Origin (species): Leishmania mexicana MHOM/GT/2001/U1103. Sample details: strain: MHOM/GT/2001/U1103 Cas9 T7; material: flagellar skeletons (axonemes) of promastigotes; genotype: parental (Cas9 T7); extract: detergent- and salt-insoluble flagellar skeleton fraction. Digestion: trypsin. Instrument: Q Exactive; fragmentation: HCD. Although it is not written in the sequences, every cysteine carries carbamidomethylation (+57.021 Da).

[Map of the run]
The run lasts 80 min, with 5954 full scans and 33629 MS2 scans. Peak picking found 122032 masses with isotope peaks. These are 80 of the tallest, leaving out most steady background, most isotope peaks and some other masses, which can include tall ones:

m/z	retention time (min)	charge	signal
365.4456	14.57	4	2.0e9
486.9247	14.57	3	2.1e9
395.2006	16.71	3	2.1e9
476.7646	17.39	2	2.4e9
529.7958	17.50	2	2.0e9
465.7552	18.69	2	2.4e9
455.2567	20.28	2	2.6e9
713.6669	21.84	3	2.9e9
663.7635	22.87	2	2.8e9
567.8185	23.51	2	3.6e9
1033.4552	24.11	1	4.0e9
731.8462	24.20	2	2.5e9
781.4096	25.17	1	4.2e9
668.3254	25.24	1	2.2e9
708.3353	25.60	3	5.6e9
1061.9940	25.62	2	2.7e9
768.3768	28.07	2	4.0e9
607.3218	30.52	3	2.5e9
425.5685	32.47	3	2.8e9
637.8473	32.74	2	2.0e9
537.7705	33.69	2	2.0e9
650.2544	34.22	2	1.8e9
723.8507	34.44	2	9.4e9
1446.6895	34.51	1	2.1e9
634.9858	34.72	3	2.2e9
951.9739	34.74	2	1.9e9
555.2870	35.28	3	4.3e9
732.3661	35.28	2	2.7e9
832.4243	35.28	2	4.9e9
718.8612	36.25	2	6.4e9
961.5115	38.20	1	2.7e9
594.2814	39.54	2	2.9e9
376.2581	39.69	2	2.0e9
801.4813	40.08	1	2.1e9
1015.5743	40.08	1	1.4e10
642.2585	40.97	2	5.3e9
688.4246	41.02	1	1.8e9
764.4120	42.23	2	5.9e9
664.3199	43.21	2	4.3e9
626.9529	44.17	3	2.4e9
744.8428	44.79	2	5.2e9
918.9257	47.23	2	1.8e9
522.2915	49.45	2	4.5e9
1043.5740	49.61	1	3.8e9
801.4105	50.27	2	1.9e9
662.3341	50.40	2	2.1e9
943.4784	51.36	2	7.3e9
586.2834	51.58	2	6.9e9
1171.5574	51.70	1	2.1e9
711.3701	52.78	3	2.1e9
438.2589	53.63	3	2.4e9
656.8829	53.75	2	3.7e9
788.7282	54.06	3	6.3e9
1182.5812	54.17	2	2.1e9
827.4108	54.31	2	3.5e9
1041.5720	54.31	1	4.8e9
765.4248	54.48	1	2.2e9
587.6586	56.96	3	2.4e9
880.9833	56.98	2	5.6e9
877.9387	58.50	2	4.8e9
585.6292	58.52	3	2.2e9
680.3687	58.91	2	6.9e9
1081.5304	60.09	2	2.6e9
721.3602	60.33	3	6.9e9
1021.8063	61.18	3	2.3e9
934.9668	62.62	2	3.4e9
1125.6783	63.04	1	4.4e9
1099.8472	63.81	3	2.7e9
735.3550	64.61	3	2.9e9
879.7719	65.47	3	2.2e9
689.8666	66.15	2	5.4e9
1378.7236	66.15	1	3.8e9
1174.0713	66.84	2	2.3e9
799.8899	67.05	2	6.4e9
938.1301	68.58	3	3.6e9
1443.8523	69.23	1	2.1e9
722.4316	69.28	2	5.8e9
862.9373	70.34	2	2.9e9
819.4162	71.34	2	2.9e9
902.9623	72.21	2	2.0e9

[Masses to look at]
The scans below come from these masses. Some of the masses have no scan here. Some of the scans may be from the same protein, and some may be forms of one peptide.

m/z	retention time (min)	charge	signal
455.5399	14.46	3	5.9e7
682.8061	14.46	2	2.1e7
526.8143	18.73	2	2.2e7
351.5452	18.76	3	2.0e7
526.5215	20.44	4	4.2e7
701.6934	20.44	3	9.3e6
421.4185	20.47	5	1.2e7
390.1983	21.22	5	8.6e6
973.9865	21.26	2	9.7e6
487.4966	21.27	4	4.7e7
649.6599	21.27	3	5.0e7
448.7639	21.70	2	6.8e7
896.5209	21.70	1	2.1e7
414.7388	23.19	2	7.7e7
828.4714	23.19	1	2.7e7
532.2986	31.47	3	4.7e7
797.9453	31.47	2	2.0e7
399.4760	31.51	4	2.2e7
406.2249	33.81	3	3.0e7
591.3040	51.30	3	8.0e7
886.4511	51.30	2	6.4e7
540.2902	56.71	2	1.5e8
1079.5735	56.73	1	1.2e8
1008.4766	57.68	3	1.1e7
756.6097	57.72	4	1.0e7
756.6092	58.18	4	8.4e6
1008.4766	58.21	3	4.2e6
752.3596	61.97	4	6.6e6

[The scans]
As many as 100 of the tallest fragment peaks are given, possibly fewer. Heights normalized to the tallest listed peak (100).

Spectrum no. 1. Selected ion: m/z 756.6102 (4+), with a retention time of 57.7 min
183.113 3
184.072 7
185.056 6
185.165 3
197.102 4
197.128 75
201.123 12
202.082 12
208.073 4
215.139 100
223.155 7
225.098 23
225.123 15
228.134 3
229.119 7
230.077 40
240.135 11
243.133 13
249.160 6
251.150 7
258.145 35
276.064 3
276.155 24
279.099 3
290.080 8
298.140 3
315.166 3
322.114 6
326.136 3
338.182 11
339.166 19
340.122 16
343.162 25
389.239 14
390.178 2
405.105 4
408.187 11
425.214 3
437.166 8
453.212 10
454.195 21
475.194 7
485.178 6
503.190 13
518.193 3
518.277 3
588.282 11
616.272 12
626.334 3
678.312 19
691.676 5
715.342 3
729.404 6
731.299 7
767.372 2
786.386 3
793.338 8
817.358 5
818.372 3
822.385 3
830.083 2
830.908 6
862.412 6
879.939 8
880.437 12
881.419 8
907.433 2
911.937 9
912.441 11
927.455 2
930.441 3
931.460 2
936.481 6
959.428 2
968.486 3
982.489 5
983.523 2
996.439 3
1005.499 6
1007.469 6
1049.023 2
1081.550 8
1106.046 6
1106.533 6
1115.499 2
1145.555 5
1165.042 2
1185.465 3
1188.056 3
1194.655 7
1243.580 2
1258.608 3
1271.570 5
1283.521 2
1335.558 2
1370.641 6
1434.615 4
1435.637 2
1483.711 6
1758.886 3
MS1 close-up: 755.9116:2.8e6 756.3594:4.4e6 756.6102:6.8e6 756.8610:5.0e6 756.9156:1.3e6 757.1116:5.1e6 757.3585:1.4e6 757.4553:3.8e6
First choice: EINDLYDSHIVANLRM(ox)DTIDCEIEK as its M+1 isotope
ID confidence: secure, 99%
Peak annotations: 215.139 -> a(2)+; 225.123 -> b(2)-H2O+; 243.133 -> b(2)+; 258.145 -> y(2)-H2O+; 276.155 -> y(2)+; 322.114 -> DSH-H2O internal; 338.182 -> SHI internal; 339.166 -> b(3)-H2O+; 340.122 -> DSH internal; 343.162 -> IND internal; 389.239 -> y(3)+; 405.105 -> DCE internal; 454.195 -> b(4)-H2O+; 503.190 -> YDSH internal; 518.193 -> IDCE internal; 518.277 -> y(4)+; 678.312 -> y(5)+; 691.676 -> y(17)+++; 793.338 -> y(6)+; 818.372 -> y(13)-NH3++; 862.412 -> y(14)++; 879.939 -> y(15)-CH4SO++; 880.437 -> y(15)-CH4SO++ 13C; 911.937 -> y(15)++; 912.441 -> y(15)++ 13C; 936.481 -> y(16)-CH4SO++; 959.428 -> b(24)+++; 968.486 -> y(16)++; 1007.469 -> y(8)+; 1106.533 -> b(19)-H2O++; 1370.641 -> b(12)+

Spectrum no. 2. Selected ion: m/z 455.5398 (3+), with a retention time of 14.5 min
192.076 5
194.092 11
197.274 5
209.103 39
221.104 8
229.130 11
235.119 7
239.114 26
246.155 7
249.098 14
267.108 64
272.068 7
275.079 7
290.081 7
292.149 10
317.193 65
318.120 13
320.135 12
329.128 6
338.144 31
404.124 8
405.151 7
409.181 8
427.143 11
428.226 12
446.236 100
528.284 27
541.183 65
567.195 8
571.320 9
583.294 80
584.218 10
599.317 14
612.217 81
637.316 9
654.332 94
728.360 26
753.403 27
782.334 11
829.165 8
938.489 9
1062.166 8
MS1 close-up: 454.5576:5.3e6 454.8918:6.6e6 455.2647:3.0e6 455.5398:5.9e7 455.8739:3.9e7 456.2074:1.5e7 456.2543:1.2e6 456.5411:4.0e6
First choice: HECNAVAHEAAR
ID confidence: probable, 90%
Peak annotations: 209.103 -> AH internal; 229.130 -> y(2)-NH3+; 239.114 -> a(2)+; 246.155 -> y(2)+; 249.098 -> b(2)-H2O+; 267.108 -> b(2)+; 272.068 -> EC-H2O internal; 275.079 -> CN internal; 290.081 -> EC internal; 292.149 -> y(5)++; 317.193 -> y(3)+; 320.135 -> AHE-H2O internal; 338.144 -> AHE internal; 404.124 -> ECN internal; 409.181 -> AHEA internal; 427.143 -> b(3)+; 428.226 -> y(4)-H2O+; 446.236 -> y(4)+; 541.183 -> b(4)+; 583.294 -> y(5)+; 612.217 -> b(5)+; 637.316 -> y(6)-NH3+; 654.332 -> y(6)+; 753.403 -> y(7)+; 782.334 -> b(7)+; 938.489 -> y(9)+

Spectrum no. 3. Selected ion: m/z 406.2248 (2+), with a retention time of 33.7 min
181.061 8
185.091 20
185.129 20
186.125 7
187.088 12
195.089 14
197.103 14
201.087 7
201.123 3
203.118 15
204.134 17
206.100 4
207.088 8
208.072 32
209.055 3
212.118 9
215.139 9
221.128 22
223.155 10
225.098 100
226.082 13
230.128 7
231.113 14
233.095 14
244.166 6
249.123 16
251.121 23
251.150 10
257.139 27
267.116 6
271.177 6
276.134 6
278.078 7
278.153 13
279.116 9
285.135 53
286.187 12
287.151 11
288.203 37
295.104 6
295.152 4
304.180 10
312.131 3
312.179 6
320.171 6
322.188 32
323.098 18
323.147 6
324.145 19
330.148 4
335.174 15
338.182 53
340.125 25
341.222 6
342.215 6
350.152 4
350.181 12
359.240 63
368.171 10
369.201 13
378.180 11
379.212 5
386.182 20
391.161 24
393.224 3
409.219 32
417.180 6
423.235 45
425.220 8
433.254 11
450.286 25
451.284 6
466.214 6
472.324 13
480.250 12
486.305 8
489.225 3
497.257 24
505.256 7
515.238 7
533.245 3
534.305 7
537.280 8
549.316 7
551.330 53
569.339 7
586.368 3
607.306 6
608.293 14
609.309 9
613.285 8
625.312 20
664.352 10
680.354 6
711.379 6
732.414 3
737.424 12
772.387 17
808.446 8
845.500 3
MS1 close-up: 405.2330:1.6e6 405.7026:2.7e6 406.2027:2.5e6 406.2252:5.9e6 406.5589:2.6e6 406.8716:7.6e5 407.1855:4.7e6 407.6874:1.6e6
First choice: (pyro)-QNNLAIR
ID confidence: probable, 95%
Peak annotations: 208.072 -> b(2)-H2O+; 209.055 -> b(2)-NH3+; 226.082 -> b(2)+; 271.177 -> y(2)-NH3+; 288.203 -> y(2)+; 312.131 -> a(3)+; 323.098 -> b(3)-NH3+; 340.125 -> b(3)+; 342.215 -> y(3)-NH3+; 359.240 -> y(3)+; 472.324 -> y(4)+; 569.339 -> y(5)-NH3+; 586.368 -> y(5)+
Further peaks fit a co-eluting peptide: SHLAAWTFRK/3 at m/z 406.23, with 225.098 -> b(2)+; 338.182 -> b(3)+; 409.219 -> b(4)+; 551.330 -> y(4)+; 808.446 -> y(6)+

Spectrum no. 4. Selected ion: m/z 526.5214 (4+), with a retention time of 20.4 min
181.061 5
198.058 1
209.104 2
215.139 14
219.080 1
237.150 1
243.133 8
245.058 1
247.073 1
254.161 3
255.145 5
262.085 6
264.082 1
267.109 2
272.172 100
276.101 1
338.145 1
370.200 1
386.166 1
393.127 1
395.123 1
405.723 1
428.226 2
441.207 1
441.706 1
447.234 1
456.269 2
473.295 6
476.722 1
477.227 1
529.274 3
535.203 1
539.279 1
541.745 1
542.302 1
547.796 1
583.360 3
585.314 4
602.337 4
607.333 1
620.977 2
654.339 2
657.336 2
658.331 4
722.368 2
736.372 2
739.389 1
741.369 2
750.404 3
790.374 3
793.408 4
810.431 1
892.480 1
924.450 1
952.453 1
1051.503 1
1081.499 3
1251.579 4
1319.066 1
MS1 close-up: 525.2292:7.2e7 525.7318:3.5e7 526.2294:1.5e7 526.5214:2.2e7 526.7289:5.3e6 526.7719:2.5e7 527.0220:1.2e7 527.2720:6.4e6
First choice: LEALRHECNAVAHEAARR
ID confidence: probable, 90%
Peak annotations: 215.139 -> a(2)+; 237.150 -> y(4)++; 243.133 -> b(2)+; 338.145 -> AHE internal; 370.200 -> y(6)++; 405.723 -> y(7)++; 428.226 -> EAAR internal; 456.269 -> y(4)-NH3+; 473.295 -> y(4)+; 539.279 -> y(10)-NH3++; 547.796 -> y(10)++; 583.360 -> b(5)+; 585.314 -> y(5)-NH3+; 602.337 -> y(5)+; 620.977 -> y(16)+++; 722.368 -> y(6)-NH3+; 739.389 -> y(6)+; 793.408 -> y(7)-NH3+; 810.431 -> y(7)+; 892.480 -> y(8)-NH3+

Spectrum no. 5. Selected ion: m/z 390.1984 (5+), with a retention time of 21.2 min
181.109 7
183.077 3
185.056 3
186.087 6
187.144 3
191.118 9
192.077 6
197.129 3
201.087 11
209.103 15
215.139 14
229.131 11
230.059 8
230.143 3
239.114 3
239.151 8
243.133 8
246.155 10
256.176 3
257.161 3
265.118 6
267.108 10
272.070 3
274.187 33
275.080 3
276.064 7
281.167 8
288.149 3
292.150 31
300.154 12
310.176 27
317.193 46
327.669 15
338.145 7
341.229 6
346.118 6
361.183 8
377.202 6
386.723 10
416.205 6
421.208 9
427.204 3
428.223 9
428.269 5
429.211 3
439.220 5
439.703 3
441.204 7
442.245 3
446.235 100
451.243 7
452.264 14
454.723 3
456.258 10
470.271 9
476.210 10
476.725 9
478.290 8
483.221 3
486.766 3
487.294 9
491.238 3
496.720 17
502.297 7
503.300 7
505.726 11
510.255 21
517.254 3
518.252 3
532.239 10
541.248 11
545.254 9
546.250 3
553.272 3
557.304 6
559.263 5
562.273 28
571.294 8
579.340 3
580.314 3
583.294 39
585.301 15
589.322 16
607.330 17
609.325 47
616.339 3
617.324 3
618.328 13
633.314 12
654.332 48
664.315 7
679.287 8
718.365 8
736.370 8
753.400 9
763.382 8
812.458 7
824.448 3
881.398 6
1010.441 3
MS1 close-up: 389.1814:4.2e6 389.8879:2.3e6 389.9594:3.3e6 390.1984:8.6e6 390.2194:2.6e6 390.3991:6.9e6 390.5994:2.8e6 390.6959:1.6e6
Against scan 4, the neutral mass is about 156.10 Da lighter. The peaks in common include scan 4's b(2)+. Shifted by that mass, divided by the ion's charge: that scan's y(4)+ to 317.193 (y(3)+ here), y(5)+ to 446.235 (y(4)+ here), y(6)+ to 583.294 (y(5)+ here), y(6)++ to 292.150 (y(5)++ here), y(7)+ to 654.332 (y(6)+ here).
First choice: LEALRHECNAVAHEAAR
ID confidence: secure, 99%
Peak annotations: 215.139 -> a(2)+; 229.131 -> y(2)-NH3+; 243.133 -> b(2)+; 246.155 -> y(2)+; 292.150 -> y(5)++; 317.193 -> y(3)+; 327.669 -> y(6)++; 338.145 -> AHE internal; 341.229 -> ALR internal; 346.118 -> CNA internal; 377.202 -> y(7)++; 428.223 -> y(4)-H2O+; 429.211 -> y(4)-NH3+; 446.235 -> y(4)+; 470.271 -> EALR internal; 478.290 -> ALRH internal; 541.248 -> y(10)-NH3++; 562.273 -> b(9)++; 583.294 -> y(5)+; 654.332 -> y(6)+; 736.370 -> y(7)-NH3+; 753.400 -> y(7)+

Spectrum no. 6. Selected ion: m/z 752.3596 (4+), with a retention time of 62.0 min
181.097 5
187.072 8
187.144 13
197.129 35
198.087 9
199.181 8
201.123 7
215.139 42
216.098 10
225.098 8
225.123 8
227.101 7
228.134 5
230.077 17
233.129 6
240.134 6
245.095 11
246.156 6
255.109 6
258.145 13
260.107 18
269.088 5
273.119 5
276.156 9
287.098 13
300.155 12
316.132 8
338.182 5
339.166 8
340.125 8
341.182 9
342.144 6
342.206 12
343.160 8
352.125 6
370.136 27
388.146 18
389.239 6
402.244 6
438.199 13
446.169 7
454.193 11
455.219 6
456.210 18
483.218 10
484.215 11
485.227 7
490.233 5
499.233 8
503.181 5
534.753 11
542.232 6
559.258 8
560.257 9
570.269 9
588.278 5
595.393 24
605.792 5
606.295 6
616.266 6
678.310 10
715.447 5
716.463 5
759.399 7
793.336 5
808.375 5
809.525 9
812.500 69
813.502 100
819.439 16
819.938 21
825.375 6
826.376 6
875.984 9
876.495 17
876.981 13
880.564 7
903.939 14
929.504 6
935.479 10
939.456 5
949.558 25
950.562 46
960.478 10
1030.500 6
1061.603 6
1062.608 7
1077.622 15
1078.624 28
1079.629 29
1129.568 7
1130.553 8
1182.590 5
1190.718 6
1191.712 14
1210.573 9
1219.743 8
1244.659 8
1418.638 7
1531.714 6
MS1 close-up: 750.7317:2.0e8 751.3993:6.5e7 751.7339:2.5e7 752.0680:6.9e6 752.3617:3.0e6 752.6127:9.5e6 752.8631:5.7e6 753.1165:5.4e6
First choice: EINDLYDSHIVANLRMDTIDCEIEK
ID confidence: probable, 90%
Peak annotations: 215.139 -> a(2)+; 225.123 -> b(2)-H2O+; 258.145 -> y(2)-H2O+; 276.156 -> y(2)+; 339.166 -> b(3)-H2O+; 389.239 -> y(3)+; 454.193 -> b(4)-H2O+; 678.310 -> y(5)+; 793.336 -> y(6)+; 903.939 -> y(15)++; 960.478 -> y(16)++

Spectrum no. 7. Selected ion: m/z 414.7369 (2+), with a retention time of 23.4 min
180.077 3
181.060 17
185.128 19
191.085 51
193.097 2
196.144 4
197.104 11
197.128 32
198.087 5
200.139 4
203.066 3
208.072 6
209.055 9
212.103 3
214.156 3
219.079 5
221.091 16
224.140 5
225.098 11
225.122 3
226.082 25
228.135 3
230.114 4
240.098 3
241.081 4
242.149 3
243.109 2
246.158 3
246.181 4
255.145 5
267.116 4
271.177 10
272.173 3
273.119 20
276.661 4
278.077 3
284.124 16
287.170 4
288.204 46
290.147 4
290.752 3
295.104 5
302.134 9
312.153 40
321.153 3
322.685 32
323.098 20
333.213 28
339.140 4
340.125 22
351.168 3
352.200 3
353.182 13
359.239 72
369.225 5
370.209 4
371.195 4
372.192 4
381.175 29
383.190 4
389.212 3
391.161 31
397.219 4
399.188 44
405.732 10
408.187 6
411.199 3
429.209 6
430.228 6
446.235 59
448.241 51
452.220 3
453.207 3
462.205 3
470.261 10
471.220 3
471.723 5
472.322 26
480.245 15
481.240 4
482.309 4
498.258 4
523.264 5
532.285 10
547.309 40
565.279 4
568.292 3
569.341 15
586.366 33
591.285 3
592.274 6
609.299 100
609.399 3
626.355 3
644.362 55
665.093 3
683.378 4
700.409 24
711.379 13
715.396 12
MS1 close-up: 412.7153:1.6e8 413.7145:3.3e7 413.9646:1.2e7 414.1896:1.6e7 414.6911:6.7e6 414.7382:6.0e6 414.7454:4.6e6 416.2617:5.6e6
Relative to scan 3, the neutral mass is about 17.02 Da heavier. Shared peaks include that scan's y(2)+, y(3)+, y(4)+ and y(5)+. Moved by the same mass: scan 3's b(2)+ to 243.109.
First choice: QNNLAIR
ID confidence: secure, 99%
Peak annotations: 225.098 -> b(2)-H2O+; 226.082 -> b(2)-NH3+; 243.109 -> b(2)+; 271.177 -> y(2)-NH3+; 288.204 -> y(2)+; 339.140 -> b(3)-H2O+; 340.125 -> b(3)-NH3+; 359.239 -> y(3)+; 405.732 -> prec-H2O++; 452.220 -> b(4)-H2O+; 453.207 -> b(4)-NH3+; 472.322 -> y(4)+; 523.264 -> b(5)-H2O+; 569.341 -> y(5)-NH3+; 586.366 -> y(5)+; 683.378 -> y(6)-NH3+; 700.409 -> y(6)+

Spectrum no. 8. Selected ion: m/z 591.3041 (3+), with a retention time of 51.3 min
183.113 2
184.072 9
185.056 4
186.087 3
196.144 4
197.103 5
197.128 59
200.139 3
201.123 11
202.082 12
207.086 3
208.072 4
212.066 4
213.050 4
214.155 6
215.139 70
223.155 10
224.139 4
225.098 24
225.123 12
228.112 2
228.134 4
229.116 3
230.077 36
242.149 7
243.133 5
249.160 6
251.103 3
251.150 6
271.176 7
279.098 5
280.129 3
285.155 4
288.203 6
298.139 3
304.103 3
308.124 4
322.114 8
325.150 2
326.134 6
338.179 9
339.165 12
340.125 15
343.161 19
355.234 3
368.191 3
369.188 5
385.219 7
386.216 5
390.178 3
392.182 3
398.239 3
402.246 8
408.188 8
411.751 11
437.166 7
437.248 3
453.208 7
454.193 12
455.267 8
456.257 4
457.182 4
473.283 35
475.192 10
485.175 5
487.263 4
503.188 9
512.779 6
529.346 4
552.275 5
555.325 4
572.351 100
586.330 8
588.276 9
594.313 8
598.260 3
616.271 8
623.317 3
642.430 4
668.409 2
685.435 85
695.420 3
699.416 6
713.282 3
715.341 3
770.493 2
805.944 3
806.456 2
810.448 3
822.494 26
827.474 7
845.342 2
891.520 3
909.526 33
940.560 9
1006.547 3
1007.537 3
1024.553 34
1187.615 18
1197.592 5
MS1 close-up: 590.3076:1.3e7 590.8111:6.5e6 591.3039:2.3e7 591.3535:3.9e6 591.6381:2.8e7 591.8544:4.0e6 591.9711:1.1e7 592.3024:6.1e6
First choice: EINDLYDSHIVANLR
ID confidence: secure, 99%
Peak annotations: 186.087 -> AN internal; 197.103 -> SH-CO internal; 200.139 -> IN-CO internal; 201.123 -> DL-CO internal; 202.082 -> ND-CO internal; 207.086 -> SH-H2O internal; 215.139 -> a(2)+; 223.155 -> HI-CO internal; 225.098 -> SH internal; 225.123 -> b(2)-H2O+; 228.134 -> IN internal; 229.116 -> DL internal; 230.077 -> ND internal; 243.133 -> b(2)+; 251.103 -> YD-CO internal; 251.150 -> HI internal; 271.176 -> y(2)-NH3+; 279.098 -> YD internal; 285.155 -> VAN internal; 288.203 -> y(2)+; 322.114 -> DSH-H2O internal; 339.165 -> b(3)-H2O+; 340.125 -> DSH internal; 343.161 -> IND internal; 385.219 -> y(3)-NH3+; 392.182 -> DLY internal; 398.239 -> IVAN internal; 402.246 -> y(3)+; 411.751 -> y(7)++; 437.248 -> SHIV internal; 453.208 -> DSHI internal; 454.193 -> b(4)-H2O+; 455.267 -> y(8)++; 456.257 -> y(4)-NH3+; 473.283 -> y(4)+; 503.188 -> YDSH internal; 512.779 -> y(9)++; 555.325 -> y(5)-NH3+; 572.351 -> y(5)+; 594.313 -> y(10)++; 668.409 -> y(6)-NH3+; 685.435 -> y(6)+; 822.494 -> y(7)+; 891.520 -> y(8)-H2O+; 909.526 -> y(8)+; 1006.547 -> y(9)-H2O+; 1024.553 -> y(9)+; 1187.615 -> y(10)+

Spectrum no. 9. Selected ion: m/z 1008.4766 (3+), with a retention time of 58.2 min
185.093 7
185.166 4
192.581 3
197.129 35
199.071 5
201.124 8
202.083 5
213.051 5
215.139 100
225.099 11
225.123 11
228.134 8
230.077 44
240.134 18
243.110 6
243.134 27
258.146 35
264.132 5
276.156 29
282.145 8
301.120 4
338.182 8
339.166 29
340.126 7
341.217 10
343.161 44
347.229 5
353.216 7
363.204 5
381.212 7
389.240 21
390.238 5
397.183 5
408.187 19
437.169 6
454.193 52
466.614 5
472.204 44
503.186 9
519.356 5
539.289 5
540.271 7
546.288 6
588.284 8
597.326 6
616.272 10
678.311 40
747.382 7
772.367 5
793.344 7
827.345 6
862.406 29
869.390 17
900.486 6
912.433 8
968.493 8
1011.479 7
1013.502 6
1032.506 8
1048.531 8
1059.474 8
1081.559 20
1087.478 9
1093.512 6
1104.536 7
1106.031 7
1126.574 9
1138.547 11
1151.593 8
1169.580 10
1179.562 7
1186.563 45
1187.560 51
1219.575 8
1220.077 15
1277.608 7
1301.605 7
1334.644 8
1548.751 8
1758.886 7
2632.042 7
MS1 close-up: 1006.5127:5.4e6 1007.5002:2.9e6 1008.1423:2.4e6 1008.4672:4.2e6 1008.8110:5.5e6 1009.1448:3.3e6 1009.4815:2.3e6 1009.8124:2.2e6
First choice: EINDLYDSHIVANLRM(ox)DTIDCEIEK as its M+1 isotope
ID confidence: probable, 90%
Peak annotations: 215.139 -> a(2)+; 225.123 -> b(2)-H2O+; 243.134 -> b(2)+; 258.146 -> y(2)-H2O+; 276.156 -> y(2)+; 338.182 -> SHI internal; 339.166 -> b(3)-H2O+; 340.126 -> DSH internal; 343.161 -> IND internal; 389.240 -> y(3)+; 454.193 -> b(4)-H2O+; 472.204 -> b(4)+; 503.186 -> YDSH internal; 678.311 -> y(5)+; 793.344 -> y(6)+; 862.406 -> y(14)++; 968.493 -> y(16)++; 1059.474 -> a(9)+; 1087.478 -> b(9)+; 1219.575 -> y(20)++; 1220.077 -> y(20)++ 13C

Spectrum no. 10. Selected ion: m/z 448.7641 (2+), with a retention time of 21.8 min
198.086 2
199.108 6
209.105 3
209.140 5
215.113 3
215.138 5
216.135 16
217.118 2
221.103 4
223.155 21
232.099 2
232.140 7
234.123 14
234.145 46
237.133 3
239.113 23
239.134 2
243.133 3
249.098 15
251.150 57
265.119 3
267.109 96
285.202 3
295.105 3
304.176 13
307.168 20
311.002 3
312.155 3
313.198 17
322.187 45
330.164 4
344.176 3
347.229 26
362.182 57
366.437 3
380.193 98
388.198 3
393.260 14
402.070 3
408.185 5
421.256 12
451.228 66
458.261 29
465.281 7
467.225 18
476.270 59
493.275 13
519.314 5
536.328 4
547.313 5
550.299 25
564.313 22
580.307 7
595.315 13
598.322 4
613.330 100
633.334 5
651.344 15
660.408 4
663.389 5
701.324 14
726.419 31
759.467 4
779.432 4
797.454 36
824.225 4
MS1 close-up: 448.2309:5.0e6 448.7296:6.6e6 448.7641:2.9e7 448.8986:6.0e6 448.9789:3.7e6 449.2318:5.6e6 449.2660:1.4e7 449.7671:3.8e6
First choice: VALHELSK
ID confidence: secure, 99%
Peak annotations: 216.135 -> y(2)-H2O+; 217.118 -> y(2)-NH3+; 234.145 -> y(2)+; 307.168 -> y(5)++; 312.155 -> ELS-H2O internal; 322.187 -> ALH internal; 330.164 -> ELS internal; 347.229 -> y(3)+; 362.182 -> LHE-H2O internal; 380.193 -> LHE internal; 393.260 -> a(4)+; 421.256 -> b(4)+; 451.228 -> ALHE internal; 458.261 -> y(4)-H2O+; 467.225 -> HELS internal; 476.270 -> y(4)+; 493.275 -> LHEL internal; 550.299 -> b(5)+; 595.315 -> y(5)-H2O+; 613.330 -> y(5)+; 663.389 -> b(6)+; 726.419 -> y(6)+; 797.454 -> y(7)+

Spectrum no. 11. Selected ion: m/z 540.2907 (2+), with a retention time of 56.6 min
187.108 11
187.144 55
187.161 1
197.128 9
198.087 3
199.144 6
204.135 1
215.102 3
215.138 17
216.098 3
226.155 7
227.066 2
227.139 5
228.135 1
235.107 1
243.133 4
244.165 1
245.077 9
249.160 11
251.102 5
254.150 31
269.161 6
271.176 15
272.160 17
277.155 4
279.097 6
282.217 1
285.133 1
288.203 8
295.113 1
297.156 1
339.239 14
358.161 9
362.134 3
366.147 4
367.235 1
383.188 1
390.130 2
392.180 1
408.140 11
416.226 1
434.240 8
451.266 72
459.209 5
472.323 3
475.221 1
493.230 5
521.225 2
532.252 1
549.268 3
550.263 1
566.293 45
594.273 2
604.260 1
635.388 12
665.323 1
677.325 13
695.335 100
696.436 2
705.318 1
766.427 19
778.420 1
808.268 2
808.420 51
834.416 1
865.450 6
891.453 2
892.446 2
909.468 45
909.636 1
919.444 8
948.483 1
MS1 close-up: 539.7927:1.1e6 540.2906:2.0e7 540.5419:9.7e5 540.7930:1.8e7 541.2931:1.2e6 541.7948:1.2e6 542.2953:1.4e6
First choice: GLTLEDYIR
ID confidence: secure, 99%
Peak annotations: 187.144 -> LT-CO internal; 197.128 -> LT-H2O internal; 215.138 -> LT internal; 227.066 -> ED-H2O internal; 243.133 -> LE internal; 244.165 -> a(3)+; 245.077 -> ED internal; 249.160 -> YI-CO internal; 251.102 -> DY-CO internal; 254.150 -> b(3)-H2O+; 271.176 -> y(2)-NH3+; 272.160 -> b(3)+; 277.155 -> YI internal; 279.097 -> DY internal; 288.203 -> y(2)+; 358.161 -> LED internal; 367.235 -> b(4)-H2O+; 390.130 -> EDY-H2O internal; 392.180 -> DYI internal; 408.140 -> EDY internal; 434.240 -> y(3)-NH3+; 451.266 -> y(3)+; 459.209 -> TLED internal; 521.225 -> LEDY internal; 549.268 -> y(4)-NH3+; 566.293 -> y(4)+; 677.325 -> y(5)-H2O+; 695.335 -> y(5)+; 808.420 -> y(6)+; 891.453 -> y(7)-H2O+; 892.446 -> y(7)-NH3+; 909.468 -> y(7)+

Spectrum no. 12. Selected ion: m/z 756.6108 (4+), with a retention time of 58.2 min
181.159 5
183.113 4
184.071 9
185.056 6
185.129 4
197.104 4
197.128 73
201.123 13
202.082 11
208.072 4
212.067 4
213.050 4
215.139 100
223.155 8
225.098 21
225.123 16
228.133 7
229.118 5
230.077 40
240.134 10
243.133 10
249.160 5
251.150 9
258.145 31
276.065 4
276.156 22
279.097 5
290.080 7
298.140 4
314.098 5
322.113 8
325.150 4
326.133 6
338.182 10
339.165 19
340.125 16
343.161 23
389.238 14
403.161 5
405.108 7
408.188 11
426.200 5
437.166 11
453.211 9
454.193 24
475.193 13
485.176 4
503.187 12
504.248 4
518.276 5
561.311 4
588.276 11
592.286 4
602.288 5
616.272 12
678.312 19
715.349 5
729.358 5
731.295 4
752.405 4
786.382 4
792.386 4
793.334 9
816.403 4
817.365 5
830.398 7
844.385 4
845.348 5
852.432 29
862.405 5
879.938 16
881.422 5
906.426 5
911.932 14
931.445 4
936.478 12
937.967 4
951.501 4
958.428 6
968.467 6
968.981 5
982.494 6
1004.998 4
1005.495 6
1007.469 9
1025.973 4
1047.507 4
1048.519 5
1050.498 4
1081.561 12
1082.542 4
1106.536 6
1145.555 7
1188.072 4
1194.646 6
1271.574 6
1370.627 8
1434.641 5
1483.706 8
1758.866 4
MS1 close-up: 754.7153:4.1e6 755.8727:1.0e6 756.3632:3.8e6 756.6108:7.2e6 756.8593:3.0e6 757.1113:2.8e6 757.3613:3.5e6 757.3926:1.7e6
First choice: EINDLYDSHIVANLRM(ox)DTIDCEIEK as its M+1 isotope
ID confidence: probable, 90%
Peak annotations: 215.139 -> a(2)+; 225.123 -> b(2)-H2O+; 243.133 -> b(2)+; 258.145 -> y(2)-H2O+; 276.156 -> y(2)+; 322.113 -> DSH-H2O internal; 338.182 -> SHI internal; 339.165 -> b(3)-H2O+; 340.125 -> DSH internal; 343.161 -> IND internal; 389.238 -> y(3)+; 403.161 -> CEI internal; 405.108 -> DCE internal; 453.211 -> DSHI internal; 454.193 -> b(4)-H2O+; 503.187 -> YDSH internal; 504.248 -> y(8)++; 518.276 -> y(4)+; 678.312 -> y(5)+; 793.334 -> y(6)+; 830.398 -> y(14)-CH4SO++; 862.405 -> y(14)++; 879.938 -> y(15)-CH4SO++; 906.426 -> y(7)+; 911.932 -> y(15)++; 936.478 -> y(16)-CH4SO++; 968.467 -> y(16)++; 1007.469 -> y(8)+; 1050.498 -> b(18)-NH3++; 1106.536 -> b(19)-H2O++; 1758.866 -> y(15)-CH4SO+

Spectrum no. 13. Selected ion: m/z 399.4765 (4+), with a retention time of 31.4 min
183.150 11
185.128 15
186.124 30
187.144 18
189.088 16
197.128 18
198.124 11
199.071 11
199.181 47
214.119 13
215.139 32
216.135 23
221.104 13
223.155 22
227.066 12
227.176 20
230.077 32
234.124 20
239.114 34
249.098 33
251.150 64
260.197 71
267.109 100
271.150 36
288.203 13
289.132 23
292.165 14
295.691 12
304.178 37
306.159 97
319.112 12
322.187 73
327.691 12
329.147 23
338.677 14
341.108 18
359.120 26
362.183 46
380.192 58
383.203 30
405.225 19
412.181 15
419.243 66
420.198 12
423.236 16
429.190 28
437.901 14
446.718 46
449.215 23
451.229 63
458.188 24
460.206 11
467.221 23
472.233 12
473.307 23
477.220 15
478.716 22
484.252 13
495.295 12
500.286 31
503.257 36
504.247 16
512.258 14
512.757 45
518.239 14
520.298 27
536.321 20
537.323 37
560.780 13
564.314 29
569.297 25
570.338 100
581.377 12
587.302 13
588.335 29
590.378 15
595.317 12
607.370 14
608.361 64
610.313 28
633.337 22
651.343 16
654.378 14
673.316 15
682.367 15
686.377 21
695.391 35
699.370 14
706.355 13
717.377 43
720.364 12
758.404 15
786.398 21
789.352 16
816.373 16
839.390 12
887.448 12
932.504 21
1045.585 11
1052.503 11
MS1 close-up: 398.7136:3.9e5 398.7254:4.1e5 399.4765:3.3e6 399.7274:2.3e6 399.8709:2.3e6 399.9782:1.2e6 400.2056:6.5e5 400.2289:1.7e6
First choice: VALHELSKEDNVIK
ID confidence: probable, 90%
Peak annotations: 260.197 -> y(2)+; 423.236 -> y(7)++; 437.901 -> y(11)+++; 473.307 -> y(4)+; 588.335 -> y(5)+; 699.370 -> y(6)-H2O+; 717.377 -> y(6)+; 932.504 -> y(8)+; 1045.585 -> y(9)+

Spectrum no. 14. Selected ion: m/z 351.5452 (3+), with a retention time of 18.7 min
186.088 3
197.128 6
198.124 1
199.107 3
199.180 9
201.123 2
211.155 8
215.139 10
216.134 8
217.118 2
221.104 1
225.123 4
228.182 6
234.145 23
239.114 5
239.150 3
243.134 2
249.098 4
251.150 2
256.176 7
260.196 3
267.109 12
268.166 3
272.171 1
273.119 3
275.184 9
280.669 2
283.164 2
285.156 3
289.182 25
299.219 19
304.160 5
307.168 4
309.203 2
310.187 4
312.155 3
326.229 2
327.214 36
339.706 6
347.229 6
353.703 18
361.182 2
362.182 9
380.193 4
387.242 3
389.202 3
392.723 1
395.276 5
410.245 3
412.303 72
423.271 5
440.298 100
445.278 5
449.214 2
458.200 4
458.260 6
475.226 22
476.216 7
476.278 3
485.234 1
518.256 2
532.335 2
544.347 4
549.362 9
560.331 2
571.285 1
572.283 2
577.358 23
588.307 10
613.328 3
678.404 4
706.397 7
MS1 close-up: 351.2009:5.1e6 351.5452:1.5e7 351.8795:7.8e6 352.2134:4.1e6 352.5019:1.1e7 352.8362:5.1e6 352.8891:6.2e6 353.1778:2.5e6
Against scan 10, this peptide measures about 156.10 Da heavier. Recurring here: scan 10's y(2)+, y(3)+, y(5)+ and y(5)++. Moved by the same mass: scan 10's b(4)+ to 577.358 (b(5)+ here), b(5)+ to 706.397 (b(6)+ here).
First choice: RVALHELSK
ID confidence: secure, 99%
Peak annotations: 201.123 -> LS internal; 215.139 -> EL-CO internal; 216.134 -> y(2)-H2O+; 217.118 -> y(2)-NH3+; 225.123 -> EL-H2O internal; 228.182 -> a(2)+; 234.145 -> y(2)+; 239.114 -> HE-CO internal; 239.150 -> b(2)-NH3+; 243.134 -> EL internal; 249.098 -> HE-H2O internal; 251.150 -> LH internal; 256.176 -> b(2)+; 267.109 -> HE internal; 280.669 -> b(5)-NH3++; 289.182 -> b(5)++; 299.219 -> a(3)+; 307.168 -> y(5)++; 309.203 -> b(3)-H2O+; 310.187 -> b(3)-NH3+; 327.214 -> b(3)+; 347.229 -> y(3)+; 353.703 -> b(6)++; 362.182 -> LHE-H2O internal; 380.193 -> LHE internal; 410.245 -> b(7)++; 412.303 -> a(4)+; 423.271 -> b(4)-NH3+; 440.298 -> b(4)+; 458.260 -> y(4)-H2O+; 549.362 -> a(5)+; 560.331 -> b(5)-NH3+; 577.358 -> b(5)+; 613.328 -> y(5)+; 678.404 -> a(6)+; 706.397 -> b(6)+

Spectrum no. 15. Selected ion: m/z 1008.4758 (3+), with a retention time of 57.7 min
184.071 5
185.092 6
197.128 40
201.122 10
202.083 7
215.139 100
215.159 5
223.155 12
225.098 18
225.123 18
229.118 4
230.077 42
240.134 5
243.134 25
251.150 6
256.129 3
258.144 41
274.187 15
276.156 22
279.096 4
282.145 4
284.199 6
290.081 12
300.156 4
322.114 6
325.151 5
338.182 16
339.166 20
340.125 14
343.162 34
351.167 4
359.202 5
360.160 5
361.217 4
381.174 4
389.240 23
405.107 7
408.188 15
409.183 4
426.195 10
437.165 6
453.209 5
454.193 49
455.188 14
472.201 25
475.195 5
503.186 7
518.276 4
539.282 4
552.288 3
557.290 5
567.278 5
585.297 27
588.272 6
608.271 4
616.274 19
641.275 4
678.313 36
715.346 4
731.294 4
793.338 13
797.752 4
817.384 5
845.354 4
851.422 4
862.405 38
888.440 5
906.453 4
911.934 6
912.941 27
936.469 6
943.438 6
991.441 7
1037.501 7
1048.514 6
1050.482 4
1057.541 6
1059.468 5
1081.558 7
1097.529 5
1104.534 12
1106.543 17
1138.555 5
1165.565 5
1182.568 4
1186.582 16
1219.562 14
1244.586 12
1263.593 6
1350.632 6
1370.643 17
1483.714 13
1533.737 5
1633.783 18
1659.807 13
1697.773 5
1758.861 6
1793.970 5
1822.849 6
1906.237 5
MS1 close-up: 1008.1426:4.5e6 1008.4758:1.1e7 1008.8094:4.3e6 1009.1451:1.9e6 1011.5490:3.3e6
First choice: EINDLYDSHIVANLRM(ox)DTIDCEIEK as its M+1 isotope
ID confidence: probable, 90%
Peak annotations: 201.122 -> DL-CO internal; 202.083 -> ND-CO internal; 215.139 -> a(2)+; 223.155 -> HI-CO internal; 225.098 -> SH internal; 225.123 -> b(2)-H2O+; 229.118 -> DL internal; 230.077 -> ND internal; 243.134 -> b(2)+; 251.150 -> HI internal; 258.144 -> y(2)-H2O+; 276.156 -> y(2)+; 279.096 -> YD internal; 284.199 -> IVA internal; 290.081 -> CE internal; 322.114 -> DSH-H2O internal; 338.182 -> SHI internal; 339.166 -> b(3)-H2O+; 340.125 -> DSH internal; 343.162 -> IND internal; 389.240 -> y(3)+; 405.107 -> DCE internal; 453.209 -> DSHI internal; 454.193 -> b(4)-H2O+; 472.201 -> b(4)+; 503.186 -> YDSH internal; 518.276 -> y(4)+; 557.290 -> a(5)+; 567.278 -> b(5)-H2O+; 585.297 -> b(5)+; 678.313 -> y(5)+; 793.338 -> y(6)+; 845.354 -> b(7)-H2O+; 862.405 -> y(14)++; 911.934 -> y(15)++; 1050.482 -> b(18)-NH3++; 1106.543 -> b(19)-H2O++; 1219.562 -> y(20)++; 1370.643 -> b(12)+; 1659.807 -> y(14)-CH4SO+; 1758.861 -> y(15)-CH4SO+; 1822.849 -> y(15)+

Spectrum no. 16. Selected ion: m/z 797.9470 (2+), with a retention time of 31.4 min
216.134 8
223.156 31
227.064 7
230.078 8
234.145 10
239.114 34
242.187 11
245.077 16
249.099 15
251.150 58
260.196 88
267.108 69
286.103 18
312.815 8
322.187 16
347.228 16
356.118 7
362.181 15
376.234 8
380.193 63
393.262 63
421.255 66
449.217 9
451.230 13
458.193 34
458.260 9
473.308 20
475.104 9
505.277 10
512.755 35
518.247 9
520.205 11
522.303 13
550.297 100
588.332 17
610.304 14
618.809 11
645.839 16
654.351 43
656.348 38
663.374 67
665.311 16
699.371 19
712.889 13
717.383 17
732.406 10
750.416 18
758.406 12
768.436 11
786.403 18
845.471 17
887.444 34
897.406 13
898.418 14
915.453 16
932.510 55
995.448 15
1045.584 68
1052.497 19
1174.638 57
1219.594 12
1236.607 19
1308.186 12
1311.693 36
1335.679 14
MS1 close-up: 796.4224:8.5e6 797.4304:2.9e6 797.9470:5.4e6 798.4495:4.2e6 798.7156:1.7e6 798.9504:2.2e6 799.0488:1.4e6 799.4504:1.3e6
The same neutral mass as scan 13, at another charge and at about the same time. Shared peaks include that scan's y(2)+, y(4)+, y(5)+, y(6)+, y(8)+ and y(9)+.
First choice: VALHELSKEDNVIK
ID confidence: secure, 99%
Peak annotations: 216.134 -> SK internal; 223.156 -> LH-CO internal; 227.064 -> ED-H2O internal; 230.078 -> DN internal; 239.114 -> HE-CO internal; 242.187 -> y(2)-H2O+; 245.077 -> ED internal; 249.099 -> HE-H2O internal; 251.150 -> LH internal; 260.196 -> y(2)+; 267.108 -> HE internal; 322.187 -> ALH internal; 362.181 -> LHE-H2O internal; 380.193 -> LHE internal; 393.262 -> a(4)+; 421.255 -> b(4)+; 451.230 -> ALHE internal; 458.260 -> ELSK internal; 473.308 -> y(4)+; 522.303 -> a(5)+; 550.297 -> b(5)+; 588.332 -> y(5)+; 610.304 -> b(11)-NH3++; 618.809 -> b(11)++; 656.348 -> y(11)++; 663.374 -> b(6)+; 699.371 -> y(6)-H2O+; 712.889 -> y(12)++; 717.383 -> y(6)+; 732.406 -> b(7)-H2O+; 750.416 -> b(7)+; 845.471 -> y(7)+; 932.510 -> y(8)+; 1045.584 -> y(9)+; 1174.638 -> y(10)+; 1219.594 -> b(11)-NH3+; 1236.607 -> b(11)+; 1311.693 -> y(11)+; 1335.679 -> b(12)+

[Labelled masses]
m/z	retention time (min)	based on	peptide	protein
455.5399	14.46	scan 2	HECNAVAHEAAR	Uncharacterized protein (E9AZ25)
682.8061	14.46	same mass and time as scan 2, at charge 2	HECNAVAHEAAR	Uncharacterized protein (E9AZ25)
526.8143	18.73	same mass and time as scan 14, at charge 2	RVALHELSK	Uncharacterized protein (E9AZ25)
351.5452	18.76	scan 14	RVALHELSK	Uncharacterized protein (E9AZ25)
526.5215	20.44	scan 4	LEALRHECNAVAHEAARR	Uncharacterized protein (E9AZ25)
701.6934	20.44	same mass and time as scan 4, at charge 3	LEALRHECNAVAHEAARR	Uncharacterized protein (E9AZ25)
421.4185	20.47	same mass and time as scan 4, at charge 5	LEALRHECNAVAHEAARR	Uncharacterized protein (E9AZ25)
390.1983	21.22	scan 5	LEALRHECNAVAHEAAR	Uncharacterized protein (E9AZ25)
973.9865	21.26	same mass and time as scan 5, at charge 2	LEALRHECNAVAHEAAR	Uncharacterized protein (E9AZ25)
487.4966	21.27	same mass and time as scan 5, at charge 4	LEALRHECNAVAHEAAR	Uncharacterized protein (E9AZ25)
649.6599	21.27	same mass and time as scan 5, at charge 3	LEALRHECNAVAHEAAR	Uncharacterized protein (E9AZ25)
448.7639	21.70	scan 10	VALHELSK	Uncharacterized protein (E9AZ25)
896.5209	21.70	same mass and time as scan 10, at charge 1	VALHELSK	Uncharacterized protein (E9AZ25)
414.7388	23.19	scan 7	QNNLAIR	Uncharacterized protein (E9AZ25)
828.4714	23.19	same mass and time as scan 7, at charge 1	QNNLAIR	Uncharacterized protein (E9AZ25)
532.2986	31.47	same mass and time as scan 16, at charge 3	VALHELSKEDNVIK	Uncharacterized protein (E9AZ25)
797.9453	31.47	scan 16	VALHELSKEDNVIK	Uncharacterized protein (E9AZ25)
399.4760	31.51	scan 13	VALHELSKEDNVIK	Uncharacterized protein (E9AZ25)
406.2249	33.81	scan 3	(pyro)-QNNLAIR	Uncharacterized protein (E9AZ25)
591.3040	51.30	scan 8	EINDLYDSHIVANLR	Uncharacterized protein (E9AZ25)
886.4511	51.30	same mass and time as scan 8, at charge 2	EINDLYDSHIVANLR	Uncharacterized protein (E9AZ25)
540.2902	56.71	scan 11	GLTLEDYIR	Uncharacterized protein (E9AZ25)
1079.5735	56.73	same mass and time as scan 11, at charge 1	GLTLEDYIR	Uncharacterized protein (E9AZ25)
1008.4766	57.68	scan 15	EINDLYDSHIVANLRM(ox)DTIDCEIEK as its M+1 isotope	Uncharacterized protein (E9AZ25)
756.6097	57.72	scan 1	EINDLYDSHIVANLRM(ox)DTIDCEIEK as its M+1 isotope	Uncharacterized protein (E9AZ25)
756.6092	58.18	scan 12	EINDLYDSHIVANLRM(ox)DTIDCEIEK as its M+1 isotope	Uncharacterized protein (E9AZ25)
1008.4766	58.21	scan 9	EINDLYDSHIVANLRM(ox)DTIDCEIEK as its M+1 isotope	Uncharacterized protein (E9AZ25)
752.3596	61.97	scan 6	EINDLYDSHIVANLRMDTIDCEIEK	Uncharacterized protein (E9AZ25)

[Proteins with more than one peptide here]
- Scans 1, 2, 3, 4, 5, 6, 7, 8, 9, 10, 11, 12, 13, 14, 15 and 16: 10 peptides of Uncharacterized protein (LMXM_27_1220, E9AZ25). These scans cover residues 221-238, 248-256, 263-284 and 326-350 of its 416 residues.